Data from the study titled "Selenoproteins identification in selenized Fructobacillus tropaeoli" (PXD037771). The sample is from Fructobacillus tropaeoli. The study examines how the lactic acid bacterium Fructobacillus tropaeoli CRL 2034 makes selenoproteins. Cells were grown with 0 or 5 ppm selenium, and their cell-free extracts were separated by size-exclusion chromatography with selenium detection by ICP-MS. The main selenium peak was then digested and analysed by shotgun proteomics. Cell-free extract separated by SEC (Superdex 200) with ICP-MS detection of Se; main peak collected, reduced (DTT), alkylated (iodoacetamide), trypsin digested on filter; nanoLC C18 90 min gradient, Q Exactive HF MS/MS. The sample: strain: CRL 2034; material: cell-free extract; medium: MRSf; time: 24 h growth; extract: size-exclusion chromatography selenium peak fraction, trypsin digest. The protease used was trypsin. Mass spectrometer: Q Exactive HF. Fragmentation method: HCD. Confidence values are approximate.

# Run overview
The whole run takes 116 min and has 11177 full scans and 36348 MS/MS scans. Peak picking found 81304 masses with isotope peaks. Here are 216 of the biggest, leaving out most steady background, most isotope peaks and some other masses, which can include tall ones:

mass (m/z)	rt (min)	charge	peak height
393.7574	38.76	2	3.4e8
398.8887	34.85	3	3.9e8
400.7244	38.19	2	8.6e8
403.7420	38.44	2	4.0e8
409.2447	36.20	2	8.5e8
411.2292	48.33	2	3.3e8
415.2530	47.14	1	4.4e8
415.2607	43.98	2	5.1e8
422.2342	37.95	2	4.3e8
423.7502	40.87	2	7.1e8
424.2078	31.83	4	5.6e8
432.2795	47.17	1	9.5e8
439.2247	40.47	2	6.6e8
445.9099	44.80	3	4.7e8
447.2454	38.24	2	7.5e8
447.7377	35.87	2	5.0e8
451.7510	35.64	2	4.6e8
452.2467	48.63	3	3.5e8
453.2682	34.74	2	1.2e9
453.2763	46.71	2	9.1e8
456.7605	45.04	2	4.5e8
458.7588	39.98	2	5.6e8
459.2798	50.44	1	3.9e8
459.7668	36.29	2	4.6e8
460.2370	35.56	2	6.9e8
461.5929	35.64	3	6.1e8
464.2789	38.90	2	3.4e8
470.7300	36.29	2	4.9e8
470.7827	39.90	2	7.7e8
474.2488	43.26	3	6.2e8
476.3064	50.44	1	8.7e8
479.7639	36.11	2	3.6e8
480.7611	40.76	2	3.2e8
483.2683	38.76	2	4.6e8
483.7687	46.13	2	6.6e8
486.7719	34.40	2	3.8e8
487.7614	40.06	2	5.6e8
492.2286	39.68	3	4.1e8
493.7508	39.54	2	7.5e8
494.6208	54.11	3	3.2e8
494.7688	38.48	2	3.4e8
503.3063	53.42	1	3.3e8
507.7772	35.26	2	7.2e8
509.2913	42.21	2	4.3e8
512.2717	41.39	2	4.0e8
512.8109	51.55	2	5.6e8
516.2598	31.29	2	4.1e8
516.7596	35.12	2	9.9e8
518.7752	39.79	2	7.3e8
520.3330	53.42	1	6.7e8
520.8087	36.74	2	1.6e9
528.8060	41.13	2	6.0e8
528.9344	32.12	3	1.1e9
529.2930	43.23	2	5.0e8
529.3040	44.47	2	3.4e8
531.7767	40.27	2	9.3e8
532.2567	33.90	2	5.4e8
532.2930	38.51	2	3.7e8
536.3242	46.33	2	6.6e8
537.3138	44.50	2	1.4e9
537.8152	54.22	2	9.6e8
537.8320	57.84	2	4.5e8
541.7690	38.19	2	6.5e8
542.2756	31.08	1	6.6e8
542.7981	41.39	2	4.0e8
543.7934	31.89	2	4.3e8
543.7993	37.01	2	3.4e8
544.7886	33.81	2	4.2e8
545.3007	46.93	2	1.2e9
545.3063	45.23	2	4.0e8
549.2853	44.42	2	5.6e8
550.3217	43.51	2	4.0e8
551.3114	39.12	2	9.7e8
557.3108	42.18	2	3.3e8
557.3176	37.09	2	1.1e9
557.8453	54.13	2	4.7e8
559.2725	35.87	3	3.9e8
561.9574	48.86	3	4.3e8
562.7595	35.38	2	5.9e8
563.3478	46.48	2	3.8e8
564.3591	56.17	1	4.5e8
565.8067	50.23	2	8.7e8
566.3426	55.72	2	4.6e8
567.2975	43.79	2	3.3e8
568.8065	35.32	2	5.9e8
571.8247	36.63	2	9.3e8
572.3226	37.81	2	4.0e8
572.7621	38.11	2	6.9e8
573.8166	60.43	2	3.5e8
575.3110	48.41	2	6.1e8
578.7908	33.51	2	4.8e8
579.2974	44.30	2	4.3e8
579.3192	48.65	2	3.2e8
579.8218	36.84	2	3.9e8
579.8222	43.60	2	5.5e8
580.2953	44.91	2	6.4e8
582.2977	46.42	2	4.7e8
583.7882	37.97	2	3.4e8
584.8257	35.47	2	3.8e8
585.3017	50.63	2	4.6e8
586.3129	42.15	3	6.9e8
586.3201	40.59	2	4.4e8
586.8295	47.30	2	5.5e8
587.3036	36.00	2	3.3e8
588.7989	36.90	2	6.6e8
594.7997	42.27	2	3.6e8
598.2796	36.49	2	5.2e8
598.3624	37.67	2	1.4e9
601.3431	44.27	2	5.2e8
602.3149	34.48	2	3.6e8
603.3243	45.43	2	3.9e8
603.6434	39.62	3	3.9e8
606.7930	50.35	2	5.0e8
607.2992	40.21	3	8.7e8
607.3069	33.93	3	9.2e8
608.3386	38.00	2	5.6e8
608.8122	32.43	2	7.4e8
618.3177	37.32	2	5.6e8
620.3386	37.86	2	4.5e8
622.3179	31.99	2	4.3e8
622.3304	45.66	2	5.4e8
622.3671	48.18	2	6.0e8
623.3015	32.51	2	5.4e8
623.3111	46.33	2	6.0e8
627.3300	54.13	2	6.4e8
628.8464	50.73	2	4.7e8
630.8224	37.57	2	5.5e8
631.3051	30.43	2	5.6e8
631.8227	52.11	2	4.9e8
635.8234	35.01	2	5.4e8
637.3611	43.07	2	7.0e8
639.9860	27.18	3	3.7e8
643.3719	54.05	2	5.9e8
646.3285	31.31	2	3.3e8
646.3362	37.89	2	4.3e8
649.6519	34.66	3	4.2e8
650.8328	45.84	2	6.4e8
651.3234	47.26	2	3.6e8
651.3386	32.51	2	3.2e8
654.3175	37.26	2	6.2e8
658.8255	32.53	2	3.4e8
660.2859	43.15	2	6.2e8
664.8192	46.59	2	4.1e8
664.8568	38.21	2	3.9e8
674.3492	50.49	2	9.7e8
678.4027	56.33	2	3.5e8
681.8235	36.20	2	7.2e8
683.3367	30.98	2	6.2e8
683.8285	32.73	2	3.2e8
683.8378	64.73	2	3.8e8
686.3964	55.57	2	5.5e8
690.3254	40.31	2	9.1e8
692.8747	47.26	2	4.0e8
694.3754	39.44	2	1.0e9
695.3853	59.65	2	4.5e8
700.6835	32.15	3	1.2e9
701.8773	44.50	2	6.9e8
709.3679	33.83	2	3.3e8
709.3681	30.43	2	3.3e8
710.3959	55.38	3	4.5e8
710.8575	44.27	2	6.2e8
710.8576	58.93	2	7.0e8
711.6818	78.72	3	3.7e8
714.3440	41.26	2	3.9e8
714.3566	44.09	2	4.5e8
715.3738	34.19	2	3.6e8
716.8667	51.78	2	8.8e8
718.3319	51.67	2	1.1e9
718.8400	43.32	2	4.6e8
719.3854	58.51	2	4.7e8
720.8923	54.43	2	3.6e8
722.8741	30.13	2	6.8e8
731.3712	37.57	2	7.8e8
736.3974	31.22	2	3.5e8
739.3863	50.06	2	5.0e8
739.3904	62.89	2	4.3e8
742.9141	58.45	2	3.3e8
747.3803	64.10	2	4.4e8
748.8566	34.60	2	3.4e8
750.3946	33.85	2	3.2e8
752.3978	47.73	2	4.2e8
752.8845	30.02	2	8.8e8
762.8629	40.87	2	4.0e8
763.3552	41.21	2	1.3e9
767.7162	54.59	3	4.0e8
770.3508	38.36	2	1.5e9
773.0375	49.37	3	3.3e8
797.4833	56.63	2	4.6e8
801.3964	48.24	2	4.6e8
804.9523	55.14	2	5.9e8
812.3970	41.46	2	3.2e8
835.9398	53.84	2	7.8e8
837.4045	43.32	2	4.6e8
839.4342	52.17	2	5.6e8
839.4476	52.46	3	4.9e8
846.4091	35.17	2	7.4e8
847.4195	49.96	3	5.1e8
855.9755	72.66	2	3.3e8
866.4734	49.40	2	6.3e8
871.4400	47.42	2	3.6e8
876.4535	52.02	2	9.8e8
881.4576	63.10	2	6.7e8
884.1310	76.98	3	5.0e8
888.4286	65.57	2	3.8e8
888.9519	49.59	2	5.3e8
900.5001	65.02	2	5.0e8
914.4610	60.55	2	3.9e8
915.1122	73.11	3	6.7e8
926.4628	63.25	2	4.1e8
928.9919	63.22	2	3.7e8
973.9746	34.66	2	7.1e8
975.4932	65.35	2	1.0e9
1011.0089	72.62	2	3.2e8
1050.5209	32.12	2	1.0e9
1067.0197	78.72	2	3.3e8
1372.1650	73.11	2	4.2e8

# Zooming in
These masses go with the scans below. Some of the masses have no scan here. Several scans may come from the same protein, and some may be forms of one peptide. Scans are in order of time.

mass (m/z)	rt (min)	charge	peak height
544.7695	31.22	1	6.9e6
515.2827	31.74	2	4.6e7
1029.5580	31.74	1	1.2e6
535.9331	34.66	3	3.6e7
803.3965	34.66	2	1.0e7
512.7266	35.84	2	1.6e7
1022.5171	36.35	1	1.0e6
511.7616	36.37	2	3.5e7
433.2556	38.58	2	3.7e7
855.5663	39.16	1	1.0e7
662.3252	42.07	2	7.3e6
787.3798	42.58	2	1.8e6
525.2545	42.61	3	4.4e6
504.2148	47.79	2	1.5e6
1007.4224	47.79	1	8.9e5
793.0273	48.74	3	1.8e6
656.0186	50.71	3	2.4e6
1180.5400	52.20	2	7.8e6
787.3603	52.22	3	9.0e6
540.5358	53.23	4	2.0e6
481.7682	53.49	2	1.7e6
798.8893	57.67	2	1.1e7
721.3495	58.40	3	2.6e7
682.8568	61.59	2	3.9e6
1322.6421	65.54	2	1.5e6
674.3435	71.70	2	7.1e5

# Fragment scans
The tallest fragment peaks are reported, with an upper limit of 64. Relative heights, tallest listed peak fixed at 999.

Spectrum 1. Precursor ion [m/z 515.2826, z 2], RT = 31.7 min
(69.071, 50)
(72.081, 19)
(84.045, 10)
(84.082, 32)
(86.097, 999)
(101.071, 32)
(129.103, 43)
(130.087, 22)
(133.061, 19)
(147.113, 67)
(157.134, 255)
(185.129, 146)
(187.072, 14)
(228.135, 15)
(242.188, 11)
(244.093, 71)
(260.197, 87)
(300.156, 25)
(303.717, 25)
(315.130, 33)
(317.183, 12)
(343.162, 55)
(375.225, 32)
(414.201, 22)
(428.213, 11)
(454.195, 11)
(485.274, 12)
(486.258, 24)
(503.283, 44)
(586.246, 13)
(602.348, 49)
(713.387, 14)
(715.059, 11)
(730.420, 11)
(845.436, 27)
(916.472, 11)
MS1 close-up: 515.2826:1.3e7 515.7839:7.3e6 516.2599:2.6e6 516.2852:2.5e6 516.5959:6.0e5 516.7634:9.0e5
Assigned peaks: 147.113 is y1, 260.197 is y2, 375.225 is y3, 503.283 is y4, 602.348 is y5, 730.420 is y6, 845.436 is y7, 916.472 is y8, 185.129 is b2, 300.156 is b3, 428.213 is b4, 129.103 is y1-H2O, 130.087 is y1-NH3, 242.188 is y2-H2O, 485.274 is y4-H2O, 486.258 is y4-NH3, 713.387 is y6-NH3, 157.134 is a2, 187.072 is int AD, 228.135 is int QV, 244.093 is int DQ, 315.130 is int ADQ, 343.162 is int DQV, 414.201 is int ADQV, 72.081 is V immonium, 84.045 is Q-NH3 immonium, 84.082 is K-NH3 immonium, 86.097 is L/I immonium, 101.071 is Q immonium
Peptide: IADQVQDIK
Confidence: 99%

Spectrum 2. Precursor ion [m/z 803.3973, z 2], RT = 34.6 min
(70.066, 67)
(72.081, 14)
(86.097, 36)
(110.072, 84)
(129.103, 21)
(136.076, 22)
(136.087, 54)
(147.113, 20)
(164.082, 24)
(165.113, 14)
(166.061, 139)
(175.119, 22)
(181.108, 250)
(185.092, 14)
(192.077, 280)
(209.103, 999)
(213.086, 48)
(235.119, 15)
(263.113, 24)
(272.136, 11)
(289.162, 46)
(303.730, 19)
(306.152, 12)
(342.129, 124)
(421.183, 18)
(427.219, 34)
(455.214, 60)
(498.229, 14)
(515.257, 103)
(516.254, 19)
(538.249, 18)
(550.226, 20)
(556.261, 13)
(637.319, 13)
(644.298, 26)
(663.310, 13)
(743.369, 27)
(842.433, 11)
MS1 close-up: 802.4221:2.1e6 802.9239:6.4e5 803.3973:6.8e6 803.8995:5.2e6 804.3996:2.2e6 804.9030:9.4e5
Assigned peaks: 175.119 is y1, 289.162 is y2, 515.257 is y4, 644.298 is y5, 743.369 is y6, 842.433 is y7, 209.103 is b2, 421.183 is b4, 550.226 is b5, 663.310 is b6, 272.136 is y2-NH3, 498.229 is y4-NH3, 181.108 is a2, 185.092 is int PD-CO, 213.086 is int PD, 235.119 is int HP, 342.129 is int PDE, 455.214 is int PDEI, 556.261 is int PDEIT, 70.066 is P immonium, 72.081 is V immonium, 86.097 is L/I immonium, 110.072 is H immonium
Peptide: AHPDEITVVEPENR
Confidence: 99%

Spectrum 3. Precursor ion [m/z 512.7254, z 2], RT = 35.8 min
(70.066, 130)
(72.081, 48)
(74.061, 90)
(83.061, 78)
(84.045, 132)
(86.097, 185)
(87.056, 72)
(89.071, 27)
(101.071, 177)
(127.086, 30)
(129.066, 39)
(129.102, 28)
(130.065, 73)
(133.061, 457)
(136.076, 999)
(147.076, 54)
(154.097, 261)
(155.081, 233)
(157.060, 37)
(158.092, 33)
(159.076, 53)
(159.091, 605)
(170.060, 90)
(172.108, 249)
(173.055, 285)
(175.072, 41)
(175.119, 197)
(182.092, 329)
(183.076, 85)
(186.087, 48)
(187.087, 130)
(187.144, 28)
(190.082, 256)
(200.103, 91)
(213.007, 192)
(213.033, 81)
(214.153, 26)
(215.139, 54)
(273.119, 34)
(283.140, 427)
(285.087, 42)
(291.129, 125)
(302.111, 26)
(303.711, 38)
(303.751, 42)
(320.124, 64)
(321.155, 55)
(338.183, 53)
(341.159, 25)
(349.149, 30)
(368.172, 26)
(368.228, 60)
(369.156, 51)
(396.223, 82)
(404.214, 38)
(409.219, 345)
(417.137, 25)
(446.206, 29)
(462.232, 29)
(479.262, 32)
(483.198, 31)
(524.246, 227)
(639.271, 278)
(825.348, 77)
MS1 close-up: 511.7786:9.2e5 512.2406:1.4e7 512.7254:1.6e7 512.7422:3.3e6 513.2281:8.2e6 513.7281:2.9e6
Assigned peaks: 175.119 is y1, 338.183 is y2, 409.219 is y3, 524.246 is y4, 639.271 is y5, 825.348 is y6, 200.103 is b2, 158.092 is y1-NH3, 321.155 is y2-NH3, 182.092 is b2-H2O, 183.076 is b2-NH3, 368.172 is b3-H2O, 369.156 is b3-NH3, 483.198 is b4-H2O, 101.071 is a1, 172.108 is a2, 417.137 is int WDD, 84.045 is Q-NH3 immonium, 136.076 is Y immonium, 159.091 is W immonium
Peptide: QAWDDAYR
Confidence: 90%

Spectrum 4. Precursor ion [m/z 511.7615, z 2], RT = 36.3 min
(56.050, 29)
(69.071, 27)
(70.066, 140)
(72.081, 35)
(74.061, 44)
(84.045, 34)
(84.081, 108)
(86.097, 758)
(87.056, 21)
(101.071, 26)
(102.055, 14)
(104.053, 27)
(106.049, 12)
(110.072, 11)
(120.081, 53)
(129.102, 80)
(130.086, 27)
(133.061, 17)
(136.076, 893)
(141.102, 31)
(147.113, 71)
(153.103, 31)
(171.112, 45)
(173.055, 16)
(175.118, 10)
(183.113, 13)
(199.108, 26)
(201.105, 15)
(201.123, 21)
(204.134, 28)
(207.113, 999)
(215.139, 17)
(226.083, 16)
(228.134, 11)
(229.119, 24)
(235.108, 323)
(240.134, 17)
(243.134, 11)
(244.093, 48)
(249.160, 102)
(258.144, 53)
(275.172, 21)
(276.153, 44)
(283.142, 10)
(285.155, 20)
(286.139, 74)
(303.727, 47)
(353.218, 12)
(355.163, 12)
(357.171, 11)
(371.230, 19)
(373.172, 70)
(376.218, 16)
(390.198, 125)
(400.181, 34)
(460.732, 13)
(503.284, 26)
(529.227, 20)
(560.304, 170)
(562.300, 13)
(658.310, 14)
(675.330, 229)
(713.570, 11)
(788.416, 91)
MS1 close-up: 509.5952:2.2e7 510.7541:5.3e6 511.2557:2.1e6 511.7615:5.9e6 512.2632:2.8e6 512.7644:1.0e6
Assigned peaks: 147.113 is y1, 276.153 is y2, 390.198 is y3, 503.284 is y4, 560.304 is y5, 675.330 is y6, 788.416 is y7, 235.108 is b2, 129.102 is y1-H2O, 130.086 is y1-NH3, 258.144 is y2-H2O, 373.172 is y3-NH3, 658.310 is y6-NH3, 207.113 is a2, 171.112 is int GL, 173.055 is int DG, 201.123 is int ID-CO, 226.083 is int NE-H2O, 228.134 is int LN, 229.119 is int ID, 244.093 is int NE, 285.155 is int GLN, 286.139 is int IDG, 400.181 is int DGLN, 84.045 is E-H2O immonium, 84.081 is K-NH3 immonium, 86.097 is L/I immonium, 87.056 is N immonium, 102.055 is E immonium, 136.076 is Y immonium
Peptide: AYIDGLNEK
Confidence: 99%

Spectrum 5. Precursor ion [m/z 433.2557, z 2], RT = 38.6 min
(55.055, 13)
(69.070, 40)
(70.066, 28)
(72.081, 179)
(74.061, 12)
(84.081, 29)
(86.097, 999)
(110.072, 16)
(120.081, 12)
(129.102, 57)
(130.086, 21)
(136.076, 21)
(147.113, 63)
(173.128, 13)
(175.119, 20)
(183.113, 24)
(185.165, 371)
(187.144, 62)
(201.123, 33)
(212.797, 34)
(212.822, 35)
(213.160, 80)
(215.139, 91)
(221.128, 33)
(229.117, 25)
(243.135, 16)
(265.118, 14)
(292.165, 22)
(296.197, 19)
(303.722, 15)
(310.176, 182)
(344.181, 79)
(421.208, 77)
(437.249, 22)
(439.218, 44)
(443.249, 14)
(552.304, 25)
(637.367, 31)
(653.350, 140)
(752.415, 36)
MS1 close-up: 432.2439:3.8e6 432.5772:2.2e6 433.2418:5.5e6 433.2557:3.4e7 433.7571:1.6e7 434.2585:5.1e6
Assigned peaks: 147.113 is y1, 310.176 is y2, 439.218 is y3, 552.304 is y4, 653.350 is y5, 752.415 is y6, 213.160 is b2, 129.102 is y1-H2O, 130.086 is y1-NH3, 292.165 is y2-H2O, 421.208 is y3-H2O, 296.197 is b3-H2O, 185.165 is a2, 173.128 is int VT-CO, 183.113 is int VT-H2O, 187.144 is int TL-CO, 201.123 is int VT, 215.139 is int TL, 243.135 is int LE, 344.181 is int TLE, 443.249 is int VTLE, 72.081 is V immonium, 74.061 is T immonium, 84.081 is K-NH3 immonium, 86.097 is L/I immonium, 136.076 is Y immonium
Peptide: IVTLEYK
Confidence: 99%

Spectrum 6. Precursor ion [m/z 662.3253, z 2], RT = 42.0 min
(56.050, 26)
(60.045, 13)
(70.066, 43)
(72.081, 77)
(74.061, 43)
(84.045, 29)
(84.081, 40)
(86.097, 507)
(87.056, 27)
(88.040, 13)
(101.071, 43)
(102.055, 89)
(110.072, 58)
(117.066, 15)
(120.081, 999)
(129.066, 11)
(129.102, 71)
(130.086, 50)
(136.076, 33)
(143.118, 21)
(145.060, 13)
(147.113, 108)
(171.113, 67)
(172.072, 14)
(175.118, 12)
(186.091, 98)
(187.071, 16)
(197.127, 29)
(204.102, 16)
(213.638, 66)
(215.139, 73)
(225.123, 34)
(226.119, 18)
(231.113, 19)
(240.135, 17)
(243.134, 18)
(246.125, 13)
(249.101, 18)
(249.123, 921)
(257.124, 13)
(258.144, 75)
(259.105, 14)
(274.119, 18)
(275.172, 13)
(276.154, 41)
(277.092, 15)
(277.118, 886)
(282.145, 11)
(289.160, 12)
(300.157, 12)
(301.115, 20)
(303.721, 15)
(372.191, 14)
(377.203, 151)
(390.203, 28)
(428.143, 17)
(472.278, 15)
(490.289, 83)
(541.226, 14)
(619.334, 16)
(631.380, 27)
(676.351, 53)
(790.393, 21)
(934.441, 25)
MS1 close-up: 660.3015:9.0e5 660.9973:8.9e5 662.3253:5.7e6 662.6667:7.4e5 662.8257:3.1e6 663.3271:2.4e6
Assigned peaks: 147.113 is y1, 276.154 is y2, 377.203 is y3, 490.289 is y4, 619.334 is y5, 676.351 is y6, 790.393 is y7, 934.441 is y9, 277.118 is b2, 390.203 is b3, 129.102 is y1-H2O, 130.086 is y1-NH3, 258.144 is y2-H2O, 472.278 is y4-H2O, 259.105 is b2-H2O, 372.191 is b3-H2O, 249.123 is a2, 117.066 is int GS-CO, 143.118 is int LG-CO, 145.060 is int GS, 171.113 is int LG, 172.072 is int NG, 187.071 is int GE, 197.127 is int LT-H2O, 215.139 is int LT, 225.123 is int EL-H2O, 243.134 is int EL, 282.145 is int ELG-H2O, 300.157 is int ELG, 301.115 is int NGE, 60.045 is S immonium, 74.061 is T immonium, 84.045 is E-H2O immonium, 84.081 is K-NH3 immonium, 86.097 is L/I immonium, 87.056 is N immonium, 102.055 is E immonium, 120.081 is F immonium
Peptide: FELGSNGELTEK
Confidence: 99%

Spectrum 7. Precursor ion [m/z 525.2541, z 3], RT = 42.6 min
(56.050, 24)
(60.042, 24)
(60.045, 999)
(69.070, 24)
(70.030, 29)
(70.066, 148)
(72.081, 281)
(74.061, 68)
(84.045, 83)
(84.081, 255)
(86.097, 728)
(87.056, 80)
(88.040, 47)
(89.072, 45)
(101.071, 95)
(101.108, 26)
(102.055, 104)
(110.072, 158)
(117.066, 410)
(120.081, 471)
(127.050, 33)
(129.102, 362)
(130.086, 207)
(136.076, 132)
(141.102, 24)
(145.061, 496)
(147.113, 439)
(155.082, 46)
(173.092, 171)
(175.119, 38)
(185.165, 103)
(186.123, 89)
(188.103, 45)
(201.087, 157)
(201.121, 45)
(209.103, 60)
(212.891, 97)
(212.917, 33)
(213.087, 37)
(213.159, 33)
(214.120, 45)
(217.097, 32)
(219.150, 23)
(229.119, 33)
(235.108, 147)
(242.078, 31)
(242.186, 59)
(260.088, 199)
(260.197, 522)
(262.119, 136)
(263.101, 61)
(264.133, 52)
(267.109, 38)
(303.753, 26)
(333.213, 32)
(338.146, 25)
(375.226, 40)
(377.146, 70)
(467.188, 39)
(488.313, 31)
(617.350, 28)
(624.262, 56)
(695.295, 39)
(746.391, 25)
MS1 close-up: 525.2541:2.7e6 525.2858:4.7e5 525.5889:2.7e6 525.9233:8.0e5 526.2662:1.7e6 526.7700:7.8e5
Assigned peaks: 147.113 is y1, 74.061 is y1²⁺, 260.197 is y2, 375.226 is y3, 488.313 is y4, 617.350 is y5, 746.391 is y6, 145.061 is b2, 260.088 is b3, 129.102 is y1-H2O, 130.086 is y1-NH3, 242.186 is y2-H2O, 127.050 is b2-H2O, 242.078 is b3-H2O, 60.045 is a1, 117.066 is a2, 186.123 is int NV-CO, 209.103 is int AH, 214.120 is int NV, 229.119 is int ID, 235.108 is int DF-CO, 262.119 is int FN, 263.101 is int DF, 267.109 is int HE, 338.146 is int AHE, 377.146 is int DFN, 467.188 is int AHEE, 72.081 is V immonium, 84.045 is E-H2O immonium, 84.081 is K-NH3 immonium, 86.097 is L/I immonium, 87.056 is N immonium, 88.040 is D immonium, 101.108 is K immonium, 102.055 is E immonium, 110.072 is H immonium, 120.081 is F immonium
Peptide: SGDFNVAHEEIDLK
Confidence: 99%

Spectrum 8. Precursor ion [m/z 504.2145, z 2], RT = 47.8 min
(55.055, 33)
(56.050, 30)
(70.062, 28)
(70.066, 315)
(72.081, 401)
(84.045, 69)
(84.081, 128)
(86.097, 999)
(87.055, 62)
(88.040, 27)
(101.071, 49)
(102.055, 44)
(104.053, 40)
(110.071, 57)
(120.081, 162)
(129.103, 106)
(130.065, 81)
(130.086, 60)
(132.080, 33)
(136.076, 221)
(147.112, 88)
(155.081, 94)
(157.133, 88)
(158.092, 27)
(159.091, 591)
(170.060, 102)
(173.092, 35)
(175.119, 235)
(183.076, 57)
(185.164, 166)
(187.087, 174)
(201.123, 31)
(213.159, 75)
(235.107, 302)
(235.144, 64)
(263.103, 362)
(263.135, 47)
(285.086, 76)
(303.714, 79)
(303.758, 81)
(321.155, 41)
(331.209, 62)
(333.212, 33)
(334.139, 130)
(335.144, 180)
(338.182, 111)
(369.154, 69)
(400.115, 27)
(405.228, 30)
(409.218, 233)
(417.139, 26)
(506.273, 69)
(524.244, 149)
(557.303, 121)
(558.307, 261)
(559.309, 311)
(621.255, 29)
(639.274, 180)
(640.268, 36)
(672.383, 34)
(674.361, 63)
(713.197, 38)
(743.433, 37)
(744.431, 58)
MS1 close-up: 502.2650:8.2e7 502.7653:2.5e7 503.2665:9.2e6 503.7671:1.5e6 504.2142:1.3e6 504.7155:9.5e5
Against scan 3, this peptide measures about 17.02 Da lighter. Recurring here: that scan's y1, y2, y3, y4 and y5. Moved by the same mass: that scan's b2 to 183.076.
Assigned peaks: 175.119 is y1, 338.182 is y2, 409.218 is y3, 524.244 is y4, 639.274 is y5, 183.076 is b2, 369.154 is b3, 158.092 is y1-NH3, 321.155 is y2-NH3, 621.255 is y5-H2O, 84.045 is a1, 155.081 is a2, 417.139 is int WDD, 88.040 is D immonium, 101.071 is Q immonium, 136.076 is Y immonium, 159.091 is W immonium
Peptide: [-17.0265]-QAWDDAYR
Confidence: 99%

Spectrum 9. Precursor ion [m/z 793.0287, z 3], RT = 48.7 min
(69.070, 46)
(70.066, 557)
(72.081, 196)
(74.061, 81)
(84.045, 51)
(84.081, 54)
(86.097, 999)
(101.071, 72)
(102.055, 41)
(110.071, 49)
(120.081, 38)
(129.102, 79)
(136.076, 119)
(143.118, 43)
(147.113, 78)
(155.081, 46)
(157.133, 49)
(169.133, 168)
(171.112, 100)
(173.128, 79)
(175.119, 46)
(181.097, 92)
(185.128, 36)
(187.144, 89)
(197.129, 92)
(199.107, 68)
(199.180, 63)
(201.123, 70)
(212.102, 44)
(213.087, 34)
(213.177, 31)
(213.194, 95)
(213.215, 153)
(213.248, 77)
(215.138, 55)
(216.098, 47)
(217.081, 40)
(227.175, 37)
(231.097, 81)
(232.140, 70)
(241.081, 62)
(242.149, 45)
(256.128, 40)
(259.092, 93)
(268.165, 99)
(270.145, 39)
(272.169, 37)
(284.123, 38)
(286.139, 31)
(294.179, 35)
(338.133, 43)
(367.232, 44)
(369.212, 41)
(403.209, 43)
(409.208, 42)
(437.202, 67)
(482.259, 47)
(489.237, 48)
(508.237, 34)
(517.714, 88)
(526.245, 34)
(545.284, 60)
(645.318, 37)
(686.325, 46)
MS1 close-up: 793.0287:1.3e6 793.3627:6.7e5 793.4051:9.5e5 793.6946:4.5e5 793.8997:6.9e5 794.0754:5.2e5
Assigned peaks: 175.119 is y1, 232.140 is y2, 181.097 is y3²⁺, 489.237 is y4, 517.714 is y9²⁺, 259.092 is b2, 526.245 is b5, 241.081 is b2-H2O, 338.133 is b3-H2O, 437.202 is b4-H2O, 508.237 is b5-H2O, 102.055 is a1, 231.097 is a2, 143.118 is int VA-CO, 155.081 is int PG, 169.133 is int PV-CO, 171.112 is int VA, 187.144 is int TI-CO, 197.129 is int PV, 199.107 is int PT, 215.138 is int TI, 242.149 is int IGA, 268.165 is int PVA, 284.123 is int PGE, 286.139 is int AVD, 367.232 is int PVAV, 369.212 is int PTIG, 482.259 is int PVAVD, 645.318 is int PVAVDY, 70.066 is P immonium, 72.081 is V immonium, 74.061 is T immonium, 84.045 is E-H2O immonium, 86.097 is L/I immonium, 101.071 is Q immonium, 136.076 is Y immonium
Peptide: EEPVAVDYPTIGAPGEM[+15.9949]DQEGR at M+1
Confidence: 65%

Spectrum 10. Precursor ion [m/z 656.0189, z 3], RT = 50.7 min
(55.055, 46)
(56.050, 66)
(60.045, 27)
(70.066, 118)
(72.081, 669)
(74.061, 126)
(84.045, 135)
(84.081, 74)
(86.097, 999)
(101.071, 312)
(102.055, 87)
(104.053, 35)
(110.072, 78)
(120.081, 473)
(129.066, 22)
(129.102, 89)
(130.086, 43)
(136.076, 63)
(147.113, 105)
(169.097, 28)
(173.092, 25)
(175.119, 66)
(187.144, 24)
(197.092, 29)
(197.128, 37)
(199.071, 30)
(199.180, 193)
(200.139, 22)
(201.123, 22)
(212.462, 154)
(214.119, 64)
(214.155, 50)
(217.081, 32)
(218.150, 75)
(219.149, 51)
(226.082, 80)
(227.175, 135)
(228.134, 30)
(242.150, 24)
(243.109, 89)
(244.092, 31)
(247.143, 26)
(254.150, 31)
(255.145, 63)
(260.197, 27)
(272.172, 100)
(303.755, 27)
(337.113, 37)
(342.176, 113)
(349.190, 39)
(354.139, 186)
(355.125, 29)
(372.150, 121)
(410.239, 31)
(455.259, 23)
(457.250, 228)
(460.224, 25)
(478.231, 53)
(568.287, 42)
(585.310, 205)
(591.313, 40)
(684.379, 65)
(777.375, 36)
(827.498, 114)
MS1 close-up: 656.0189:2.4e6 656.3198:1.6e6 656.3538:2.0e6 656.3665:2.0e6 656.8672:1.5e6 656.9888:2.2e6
Assigned peaks: 175.119 is y1, 272.172 is y2, 457.250 is y4, 585.310 is y5, 684.379 is y6, 227.175 is b2, 255.145 is y2-NH3, 568.287 is y5-NH3, 199.180 is a2, 200.139 is int VQ-CO, 219.149 is int FV-CO, 228.134 is int VQ, 247.143 is int FV, 70.066 is P immonium, 72.081 is V immonium, 74.061 is T immonium, 84.045 is E-H2O immonium, 86.097 is L/I immonium, 101.071 is Q immonium, 102.055 is E immonium, 110.072 is H immonium, 120.081 is F immonium
Peptide: ILVVDHEDLTFVQGQPR
Confidence: 90%
Another precursor seems to contribute: VNQIGTLSETM[+15.9949]DAIEMAK (3+, m/z 656.32): 147.113 is y1, 214.119 is b2, 218.150 is y2, 342.176 is b3, 349.190 is y3, 455.259 is b4, 478.231 is y4, 591.313 is y5

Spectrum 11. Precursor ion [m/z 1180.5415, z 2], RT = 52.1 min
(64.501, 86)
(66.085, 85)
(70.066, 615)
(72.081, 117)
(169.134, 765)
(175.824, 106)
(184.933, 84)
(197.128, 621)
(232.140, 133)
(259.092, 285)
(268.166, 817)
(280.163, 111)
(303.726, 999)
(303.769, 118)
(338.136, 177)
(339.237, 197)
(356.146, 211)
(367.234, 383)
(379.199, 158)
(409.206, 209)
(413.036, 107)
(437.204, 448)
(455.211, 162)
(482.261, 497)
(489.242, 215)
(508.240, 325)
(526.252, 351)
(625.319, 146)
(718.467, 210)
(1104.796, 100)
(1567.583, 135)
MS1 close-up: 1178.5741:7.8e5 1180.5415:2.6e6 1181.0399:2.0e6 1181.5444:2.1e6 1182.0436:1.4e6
Assigned peaks: 232.140 is y2, 489.242 is y4, 259.092 is b2, 356.146 is b3, 455.211 is b4, 526.252 is b5, 625.319 is b6, 338.136 is b3-H2O, 437.204 is b4-H2O, 508.240 is b5-H2O, 268.166 is int PVA, 367.234 is int PVAV, 482.261 is int PVAVD, 70.066 is P immonium, 72.081 is V immonium
Peptide: EEPVAVDYPTIGAPGEMDQEGR
Confidence: 90%

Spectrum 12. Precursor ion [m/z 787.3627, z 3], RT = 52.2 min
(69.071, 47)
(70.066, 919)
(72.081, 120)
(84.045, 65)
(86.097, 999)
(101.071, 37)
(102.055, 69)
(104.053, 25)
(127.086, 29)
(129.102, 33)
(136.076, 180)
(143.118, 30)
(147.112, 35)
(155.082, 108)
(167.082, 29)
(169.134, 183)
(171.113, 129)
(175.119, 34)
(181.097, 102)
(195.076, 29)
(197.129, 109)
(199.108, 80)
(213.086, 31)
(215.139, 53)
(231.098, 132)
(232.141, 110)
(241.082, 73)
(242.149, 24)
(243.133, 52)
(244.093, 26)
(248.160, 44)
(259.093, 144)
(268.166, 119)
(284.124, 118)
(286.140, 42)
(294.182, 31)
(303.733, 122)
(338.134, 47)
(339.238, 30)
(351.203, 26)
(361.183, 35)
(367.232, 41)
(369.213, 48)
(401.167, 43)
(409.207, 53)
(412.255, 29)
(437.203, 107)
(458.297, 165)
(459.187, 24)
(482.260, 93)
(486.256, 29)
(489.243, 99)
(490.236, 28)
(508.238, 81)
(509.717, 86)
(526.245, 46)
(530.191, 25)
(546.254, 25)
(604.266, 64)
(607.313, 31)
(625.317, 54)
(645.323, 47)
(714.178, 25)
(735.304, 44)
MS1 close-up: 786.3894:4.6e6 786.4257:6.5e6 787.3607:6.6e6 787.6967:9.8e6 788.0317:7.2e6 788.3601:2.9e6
Same neutral mass as scan 11, in a different charge state and at about the same time. Shared peaks include that scan's b2, b5, b6, y2 and y4.
Assigned peaks: 175.119 is y1, 232.141 is y2, 361.183 is y3, 181.097 is y3²⁺, 489.243 is y4, 604.266 is y5, 735.304 is y6, 509.717 is y9²⁺, 259.093 is b2, 526.245 is b5, 625.317 is b6, 241.082 is b2-H2O, 338.134 is b3-H2O, 437.203 is b4-H2O, 508.238 is b5-H2O, 607.313 is b6-H2O, 102.055 is a1, 231.098 is a2, 127.086 is int PG-CO, 143.118 is int VA-CO, 155.082 is int PG, 169.134 is int PV-CO, 171.113 is int VA, 197.129 is int PV, 199.108 is int PT, 215.139 is int TI, 242.149 is int IGA, 244.093 is int DQ, 268.166 is int PVA, 284.124 is int PGE, 286.140 is int AVD, 367.232 is int PVAV, 369.213 is int PTIG, 482.260 is int PVAVD, 530.191 is int PGEMD, 645.323 is int PVAVDY, 70.066 is P immonium, 72.081 is V immonium, 84.045 is E-H2O immonium, 86.097 is L/I immonium, 101.071 is Q immonium, 104.053 is M immonium, 136.076 is Y immonium
Peptide: EEPVAVDYPTIGAPGEMDQEGR
Confidence: 90%

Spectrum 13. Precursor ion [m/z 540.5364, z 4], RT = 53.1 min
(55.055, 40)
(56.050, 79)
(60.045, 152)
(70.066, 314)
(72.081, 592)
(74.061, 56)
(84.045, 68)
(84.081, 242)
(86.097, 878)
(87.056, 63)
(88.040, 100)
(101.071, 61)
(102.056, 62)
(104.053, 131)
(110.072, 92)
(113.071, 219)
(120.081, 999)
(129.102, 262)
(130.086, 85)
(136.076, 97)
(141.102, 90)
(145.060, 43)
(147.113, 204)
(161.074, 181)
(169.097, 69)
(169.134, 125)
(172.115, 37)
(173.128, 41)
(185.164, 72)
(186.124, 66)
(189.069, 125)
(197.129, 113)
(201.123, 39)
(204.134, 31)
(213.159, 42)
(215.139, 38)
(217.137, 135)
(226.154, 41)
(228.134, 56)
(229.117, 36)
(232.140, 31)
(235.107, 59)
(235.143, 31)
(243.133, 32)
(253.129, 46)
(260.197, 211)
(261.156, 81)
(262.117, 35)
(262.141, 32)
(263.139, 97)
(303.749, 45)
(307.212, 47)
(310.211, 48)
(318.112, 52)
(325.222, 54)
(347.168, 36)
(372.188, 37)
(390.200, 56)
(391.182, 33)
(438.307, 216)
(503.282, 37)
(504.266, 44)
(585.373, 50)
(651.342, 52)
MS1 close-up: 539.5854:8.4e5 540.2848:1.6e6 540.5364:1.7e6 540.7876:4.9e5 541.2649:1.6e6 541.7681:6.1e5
Assigned peaks: 147.113 is y1, 74.061 is y1²⁺, 260.197 is y2, 226.154 is b2, 325.222 is b3, 438.307 is b4, 585.373 is b5, 129.102 is y1-H2O, 130.086 is y1-NH3, 307.212 is b3-H2O, 145.060 is int SG, 169.134 is int PV-CO, 185.164 is int VI-CO, 197.129 is int PV, 201.123 is int ID-CO, 213.159 is int VI, 215.139 is int EI-CO, 229.117 is int ID, 235.107 is int FS, 243.133 is int EI, 262.117 is int FN, 310.211 is int PVI, 60.045 is S immonium, 70.066 is P immonium, 72.081 is V immonium, 84.045 is E-H2O immonium, 84.081 is K-NH3 immonium, 86.097 is L/I immonium, 87.056 is N immonium, 88.040 is D immonium, 102.056 is E immonium, 110.072 is H immonium, 120.081 is F immonium
Peptide: KPVIFSGDFNVAHEEIDLK at M+1
Confidence: 65%

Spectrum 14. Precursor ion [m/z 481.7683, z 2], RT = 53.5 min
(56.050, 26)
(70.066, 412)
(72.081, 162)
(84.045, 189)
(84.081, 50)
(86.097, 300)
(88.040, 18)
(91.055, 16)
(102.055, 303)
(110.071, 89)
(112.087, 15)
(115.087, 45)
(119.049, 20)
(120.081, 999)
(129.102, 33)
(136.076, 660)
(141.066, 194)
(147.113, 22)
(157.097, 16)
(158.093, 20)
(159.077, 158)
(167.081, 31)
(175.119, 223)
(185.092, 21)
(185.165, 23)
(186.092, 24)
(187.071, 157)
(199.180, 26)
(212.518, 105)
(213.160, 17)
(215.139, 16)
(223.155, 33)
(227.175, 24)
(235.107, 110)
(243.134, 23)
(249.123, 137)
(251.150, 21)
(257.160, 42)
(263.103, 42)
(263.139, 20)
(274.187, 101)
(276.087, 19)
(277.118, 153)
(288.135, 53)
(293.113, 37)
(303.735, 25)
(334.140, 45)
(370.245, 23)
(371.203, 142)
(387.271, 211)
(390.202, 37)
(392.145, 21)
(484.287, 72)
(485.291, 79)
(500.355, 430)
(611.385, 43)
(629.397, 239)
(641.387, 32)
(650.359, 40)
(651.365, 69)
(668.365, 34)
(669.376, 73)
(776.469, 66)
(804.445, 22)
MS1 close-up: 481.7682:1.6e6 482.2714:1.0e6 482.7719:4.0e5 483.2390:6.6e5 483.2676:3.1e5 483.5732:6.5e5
Assigned peaks: 175.119 is y1, 274.187 is y2, 387.271 is y3, 500.355 is y4, 629.397 is y5, 776.469 is y6, 187.071 is b2, 334.140 is b3, 158.093 is y1-NH3, 257.160 is y2-NH3, 370.245 is y3-NH3, 611.385 is y5-H2O, 159.077 is a2, 185.165 is int LV-CO, 199.180 is int LL-CO, 213.160 is int LV, 215.139 is int EL-CO, 227.175 is int LL, 235.107 is int DF-CO, 243.134 is int EL, 249.123 is int FE-CO, 263.103 is int DF, 277.118 is int FE, 390.202 is int FEL, 392.145 is int DFE, 72.081 is V immonium, 84.045 is E-H2O immonium, 86.097 is L/I immonium, 88.040 is D immonium, 102.055 is E immonium, 112.087 is R-NH3 immonium, 120.081 is F immonium
Peptide: ADFELLVR
Confidence: 99%

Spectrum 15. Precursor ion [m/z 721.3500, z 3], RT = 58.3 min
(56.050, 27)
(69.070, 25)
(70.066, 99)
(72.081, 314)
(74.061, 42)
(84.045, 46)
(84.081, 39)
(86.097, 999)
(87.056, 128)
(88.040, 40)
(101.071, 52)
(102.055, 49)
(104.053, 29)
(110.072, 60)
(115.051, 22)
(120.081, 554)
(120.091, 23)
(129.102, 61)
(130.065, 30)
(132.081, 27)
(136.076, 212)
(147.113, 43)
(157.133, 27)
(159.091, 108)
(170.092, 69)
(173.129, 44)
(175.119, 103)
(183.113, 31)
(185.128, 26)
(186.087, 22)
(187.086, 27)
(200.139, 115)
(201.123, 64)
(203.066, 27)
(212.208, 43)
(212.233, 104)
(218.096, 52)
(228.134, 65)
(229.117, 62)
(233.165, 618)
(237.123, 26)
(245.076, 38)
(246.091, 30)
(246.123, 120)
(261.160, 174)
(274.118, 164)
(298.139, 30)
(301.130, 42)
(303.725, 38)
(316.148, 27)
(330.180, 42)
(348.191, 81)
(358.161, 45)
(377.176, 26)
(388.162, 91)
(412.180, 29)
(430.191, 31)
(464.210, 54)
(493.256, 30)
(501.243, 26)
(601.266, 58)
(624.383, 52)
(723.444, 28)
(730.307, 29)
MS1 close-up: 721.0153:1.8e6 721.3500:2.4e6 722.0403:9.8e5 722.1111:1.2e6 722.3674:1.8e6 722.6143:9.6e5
Assigned peaks: 175.119 is y1, 377.176 is y3, 464.210 is y4, 601.266 is y5, 730.307 is y6, 261.160 is b2, 348.191 is b3, 330.180 is b3-H2O, 233.165 is a2, 173.129 is int IS-CO, 183.113 is int IS-H2O, 186.087 is int NA, 200.139 is int NI-CO, 201.123 is int IS, 203.066 is int DS, 228.134 is int NI, 229.117 is int ID, 246.123 is int SW-CO, 274.118 is int SW, 298.139 is int IDS-H2O, 301.130 is int WN, 316.148 is int IDS, 388.162 is int SWN, 430.191 is int NIDS, 501.243 is int ISWN, 72.081 is V immonium, 84.045 is E-H2O immonium, 86.097 is L/I immonium, 87.056 is N immonium, 88.040 is D immonium, 102.055 is E immonium, 110.072 is H immonium, 120.081 is F immonium, 159.091 is W immonium
Peptide: FISWNIDSINAAVEHSSDR at M+1
Confidence: 80%

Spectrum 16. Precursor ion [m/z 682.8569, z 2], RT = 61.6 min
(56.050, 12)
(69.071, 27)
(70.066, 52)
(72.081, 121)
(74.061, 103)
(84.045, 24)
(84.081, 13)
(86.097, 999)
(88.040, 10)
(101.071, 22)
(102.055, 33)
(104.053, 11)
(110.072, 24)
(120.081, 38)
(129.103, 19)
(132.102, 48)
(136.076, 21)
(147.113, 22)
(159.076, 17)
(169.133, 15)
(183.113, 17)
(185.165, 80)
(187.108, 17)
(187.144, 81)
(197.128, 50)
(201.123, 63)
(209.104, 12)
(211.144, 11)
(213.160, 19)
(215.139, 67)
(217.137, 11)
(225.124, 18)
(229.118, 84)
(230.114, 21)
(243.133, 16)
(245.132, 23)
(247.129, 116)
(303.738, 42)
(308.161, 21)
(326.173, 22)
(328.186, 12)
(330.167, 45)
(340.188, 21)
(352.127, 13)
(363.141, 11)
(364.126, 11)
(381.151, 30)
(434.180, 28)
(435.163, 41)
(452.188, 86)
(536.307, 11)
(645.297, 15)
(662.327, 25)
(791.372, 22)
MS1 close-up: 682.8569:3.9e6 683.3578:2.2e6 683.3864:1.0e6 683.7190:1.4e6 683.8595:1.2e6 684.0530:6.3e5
Assigned peaks: 132.102 is y1, 247.129 is y2, 381.151 is b3, 452.188 is b4, 662.327 is b6, 791.372 is b7, 229.118 is y2-H2O, 363.141 is b3-H2O, 364.126 is b3-NH3, 434.180 is b4-H2O, 435.163 is b4-NH3, 645.297 is b6-NH3, 101.071 is a1, 187.144 is int LT-CO, 197.128 is int LT-H2O, 209.104 is int HA, 211.144 is int PI, 215.139 is int LT, 225.124 is int IE-H2O, 243.133 is int IE, 330.167 is int TID, 340.188 is int PIE, 70.066 is P immonium, 74.061 is T immonium, 84.045 is E-H2O immonium, 86.097 is L/I immonium, 88.040 is D immonium, 102.055 is E immonium, 110.072 is H immonium
Peptide: QDHAPIELTIDL
Confidence: 99%

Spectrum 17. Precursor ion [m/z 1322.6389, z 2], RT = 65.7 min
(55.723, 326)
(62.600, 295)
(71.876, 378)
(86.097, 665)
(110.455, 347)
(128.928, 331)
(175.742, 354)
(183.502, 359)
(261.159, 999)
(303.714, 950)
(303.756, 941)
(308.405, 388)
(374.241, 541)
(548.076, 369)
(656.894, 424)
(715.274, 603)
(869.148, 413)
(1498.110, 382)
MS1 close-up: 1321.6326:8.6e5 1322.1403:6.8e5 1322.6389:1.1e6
Assigned peaks: none made
Peptide: no confident match

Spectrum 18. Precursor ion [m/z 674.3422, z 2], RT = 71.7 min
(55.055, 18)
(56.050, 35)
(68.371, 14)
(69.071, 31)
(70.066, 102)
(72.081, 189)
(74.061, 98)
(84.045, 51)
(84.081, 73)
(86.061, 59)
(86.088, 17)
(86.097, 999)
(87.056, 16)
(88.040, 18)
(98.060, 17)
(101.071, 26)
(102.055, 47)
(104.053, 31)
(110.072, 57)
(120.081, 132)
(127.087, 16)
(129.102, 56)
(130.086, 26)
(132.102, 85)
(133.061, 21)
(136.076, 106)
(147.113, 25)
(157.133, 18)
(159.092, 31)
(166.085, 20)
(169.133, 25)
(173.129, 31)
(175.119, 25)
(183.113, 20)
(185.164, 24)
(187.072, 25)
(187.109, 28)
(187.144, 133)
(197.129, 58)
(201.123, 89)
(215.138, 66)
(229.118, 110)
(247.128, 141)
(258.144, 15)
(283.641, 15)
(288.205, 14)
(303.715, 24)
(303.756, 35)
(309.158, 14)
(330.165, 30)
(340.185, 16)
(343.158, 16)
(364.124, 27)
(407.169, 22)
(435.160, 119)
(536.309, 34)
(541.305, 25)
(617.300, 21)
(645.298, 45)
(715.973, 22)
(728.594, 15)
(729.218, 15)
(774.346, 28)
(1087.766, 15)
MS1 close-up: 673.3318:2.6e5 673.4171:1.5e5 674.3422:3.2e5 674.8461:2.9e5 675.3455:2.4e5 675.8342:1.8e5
Against scan 16, this peptide measures about 17.03 Da lighter. Shared peaks include that scan's y1 and y2. Shifted by that mass: that scan's b3 to 364.124, b4 to 435.160, b6 to 645.298, b7 to 774.346.
Assigned peaks: 132.102 is y1, 247.128 is y2, 364.124 is b3, 435.160 is b4, 645.298 is b6, 774.346 is b7, 229.118 is y2-H2O, 84.045 is a1, 407.169 is a4, 617.300 is a6, 187.144 is int LT-CO, 197.129 is int LT-H2O, 215.138 is int LT, 330.165 is int TID, 340.185 is int PIE, 70.066 is P immonium, 74.061 is T immonium, 86.097 is L/I immonium, 88.040 is D immonium, 101.071 is Q immonium, 102.055 is E immonium, 110.072 is H immonium
Peptide: [-17.0265]-QDHAPIELTIDL
Confidence: 99%

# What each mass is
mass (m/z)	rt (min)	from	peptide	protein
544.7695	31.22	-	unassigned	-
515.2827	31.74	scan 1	IADQVQDIK	Exonuclease III (XthA) (A0ABM9MPM8)
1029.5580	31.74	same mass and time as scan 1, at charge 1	IADQVQDIK	Exonuclease III (XthA) (A0ABM9MPM8)
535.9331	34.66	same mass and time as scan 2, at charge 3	AHPDEITVVEPENR	5'-methylthioadenosine/S-adenosylhomocysteine nucleosidase (A0ABM9MRW2)
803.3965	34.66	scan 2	AHPDEITVVEPENR	5'-methylthioadenosine/S-adenosylhomocysteine nucleosidase (A0ABM9MRW2)
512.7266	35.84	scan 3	QAWDDAYR	Exonuclease III (XthA) (A0ABM9MPM8)
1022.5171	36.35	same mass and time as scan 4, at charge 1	AYIDGLNEK	Exonuclease III (XthA) (A0ABM9MPM8)
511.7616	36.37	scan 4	AYIDGLNEK	Exonuclease III (XthA) (A0ABM9MPM8)
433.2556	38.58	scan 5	IVTLEYK	Exonuclease III (XthA) (A0ABM9MPM8)
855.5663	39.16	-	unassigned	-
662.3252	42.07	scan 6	FELGSNGELTEK	5'-methylthioadenosine/S-adenosylhomocysteine nucleosidase (A0ABM9MRW2)
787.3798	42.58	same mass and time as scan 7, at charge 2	SGDFNVAHEEIDLK	Exonuclease III (XthA) (A0ABM9MPM8)
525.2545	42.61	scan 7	SGDFNVAHEEIDLK	Exonuclease III (XthA) (A0ABM9MPM8)
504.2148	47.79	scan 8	[-17.0265]-QAWDDAYR	Exonuclease III (XthA) (A0ABM9MPM8)
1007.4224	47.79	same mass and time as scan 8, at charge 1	[-17.0265]-QAWDDAYR	Exonuclease III (XthA) (A0ABM9MPM8)
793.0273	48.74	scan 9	EEPVAVDYPTIGAPGEM[+15.9949]DQEGR at M+1 (uncertain)	a variant or close relative of Exonuclease III (XthA) (A0ABM9MPM8), if the peptide is right
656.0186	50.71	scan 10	ILVVDHEDLTFVQGQPR	Vicinal oxygen chelate (VOC) family (GloA) (A0ABM9N0R5)
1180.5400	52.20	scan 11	EEPVAVDYPTIGAPGEMDQEGR	a variant or close relative of Exonuclease III (XthA) (A0ABM9MPM8)
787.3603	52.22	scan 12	EEPVAVDYPTIGAPGEMDQEGR	a variant or close relative of Exonuclease III (XthA) (A0ABM9MPM8)
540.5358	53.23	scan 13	KPVIFSGDFNVAHEEIDLK at M+1 (uncertain)	Exonuclease III (XthA) (A0ABM9MPM8), if the peptide is right
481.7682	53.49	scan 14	ADFELLVR	Vicinal oxygen chelate (VOC) family (GloA) (A0ABM9N0R5)
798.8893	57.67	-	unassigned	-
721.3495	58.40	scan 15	FISWNIDSINAAVEHSSDR at M+1 (uncertain)	Exonuclease III (XthA) (A0ABM9MPM8), if the peptide is right
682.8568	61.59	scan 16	QDHAPIELTIDL	Exonuclease III (XthA) (A0ABM9MPM8)
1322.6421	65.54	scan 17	unassigned	-
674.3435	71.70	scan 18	[-17.0265]-QDHAPIELTIDL	Exonuclease III (XthA) (A0ABM9MPM8)

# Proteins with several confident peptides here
- Scans 1, 3, 4, 5, 7, 8, 11, 12, 16 and 18: 7 peptides of Exonuclease III (XthA) (R53137_KAKDMLNK_00362, A0ABM9MPM8) or of its close relatives. Scans 9, 13 and 15 may belong here too.
- Scans 2 and 6: 2 peptides of 5'-methylthioadenosine/S-adenosylhomocysteine nucleosidase (R53137_KAKDMLNK_00564, A0ABM9MRW2). These scans cover residues 33-46 and 57-68 of its 102 residues.
- Scans 10 and 14: 2 peptides of Vicinal oxygen chelate (VOC) family (GloA) (R53137_KAKDMLNK_01434, A0ABM9N0R5). These scans cover residues 39-63 of its 109 residues.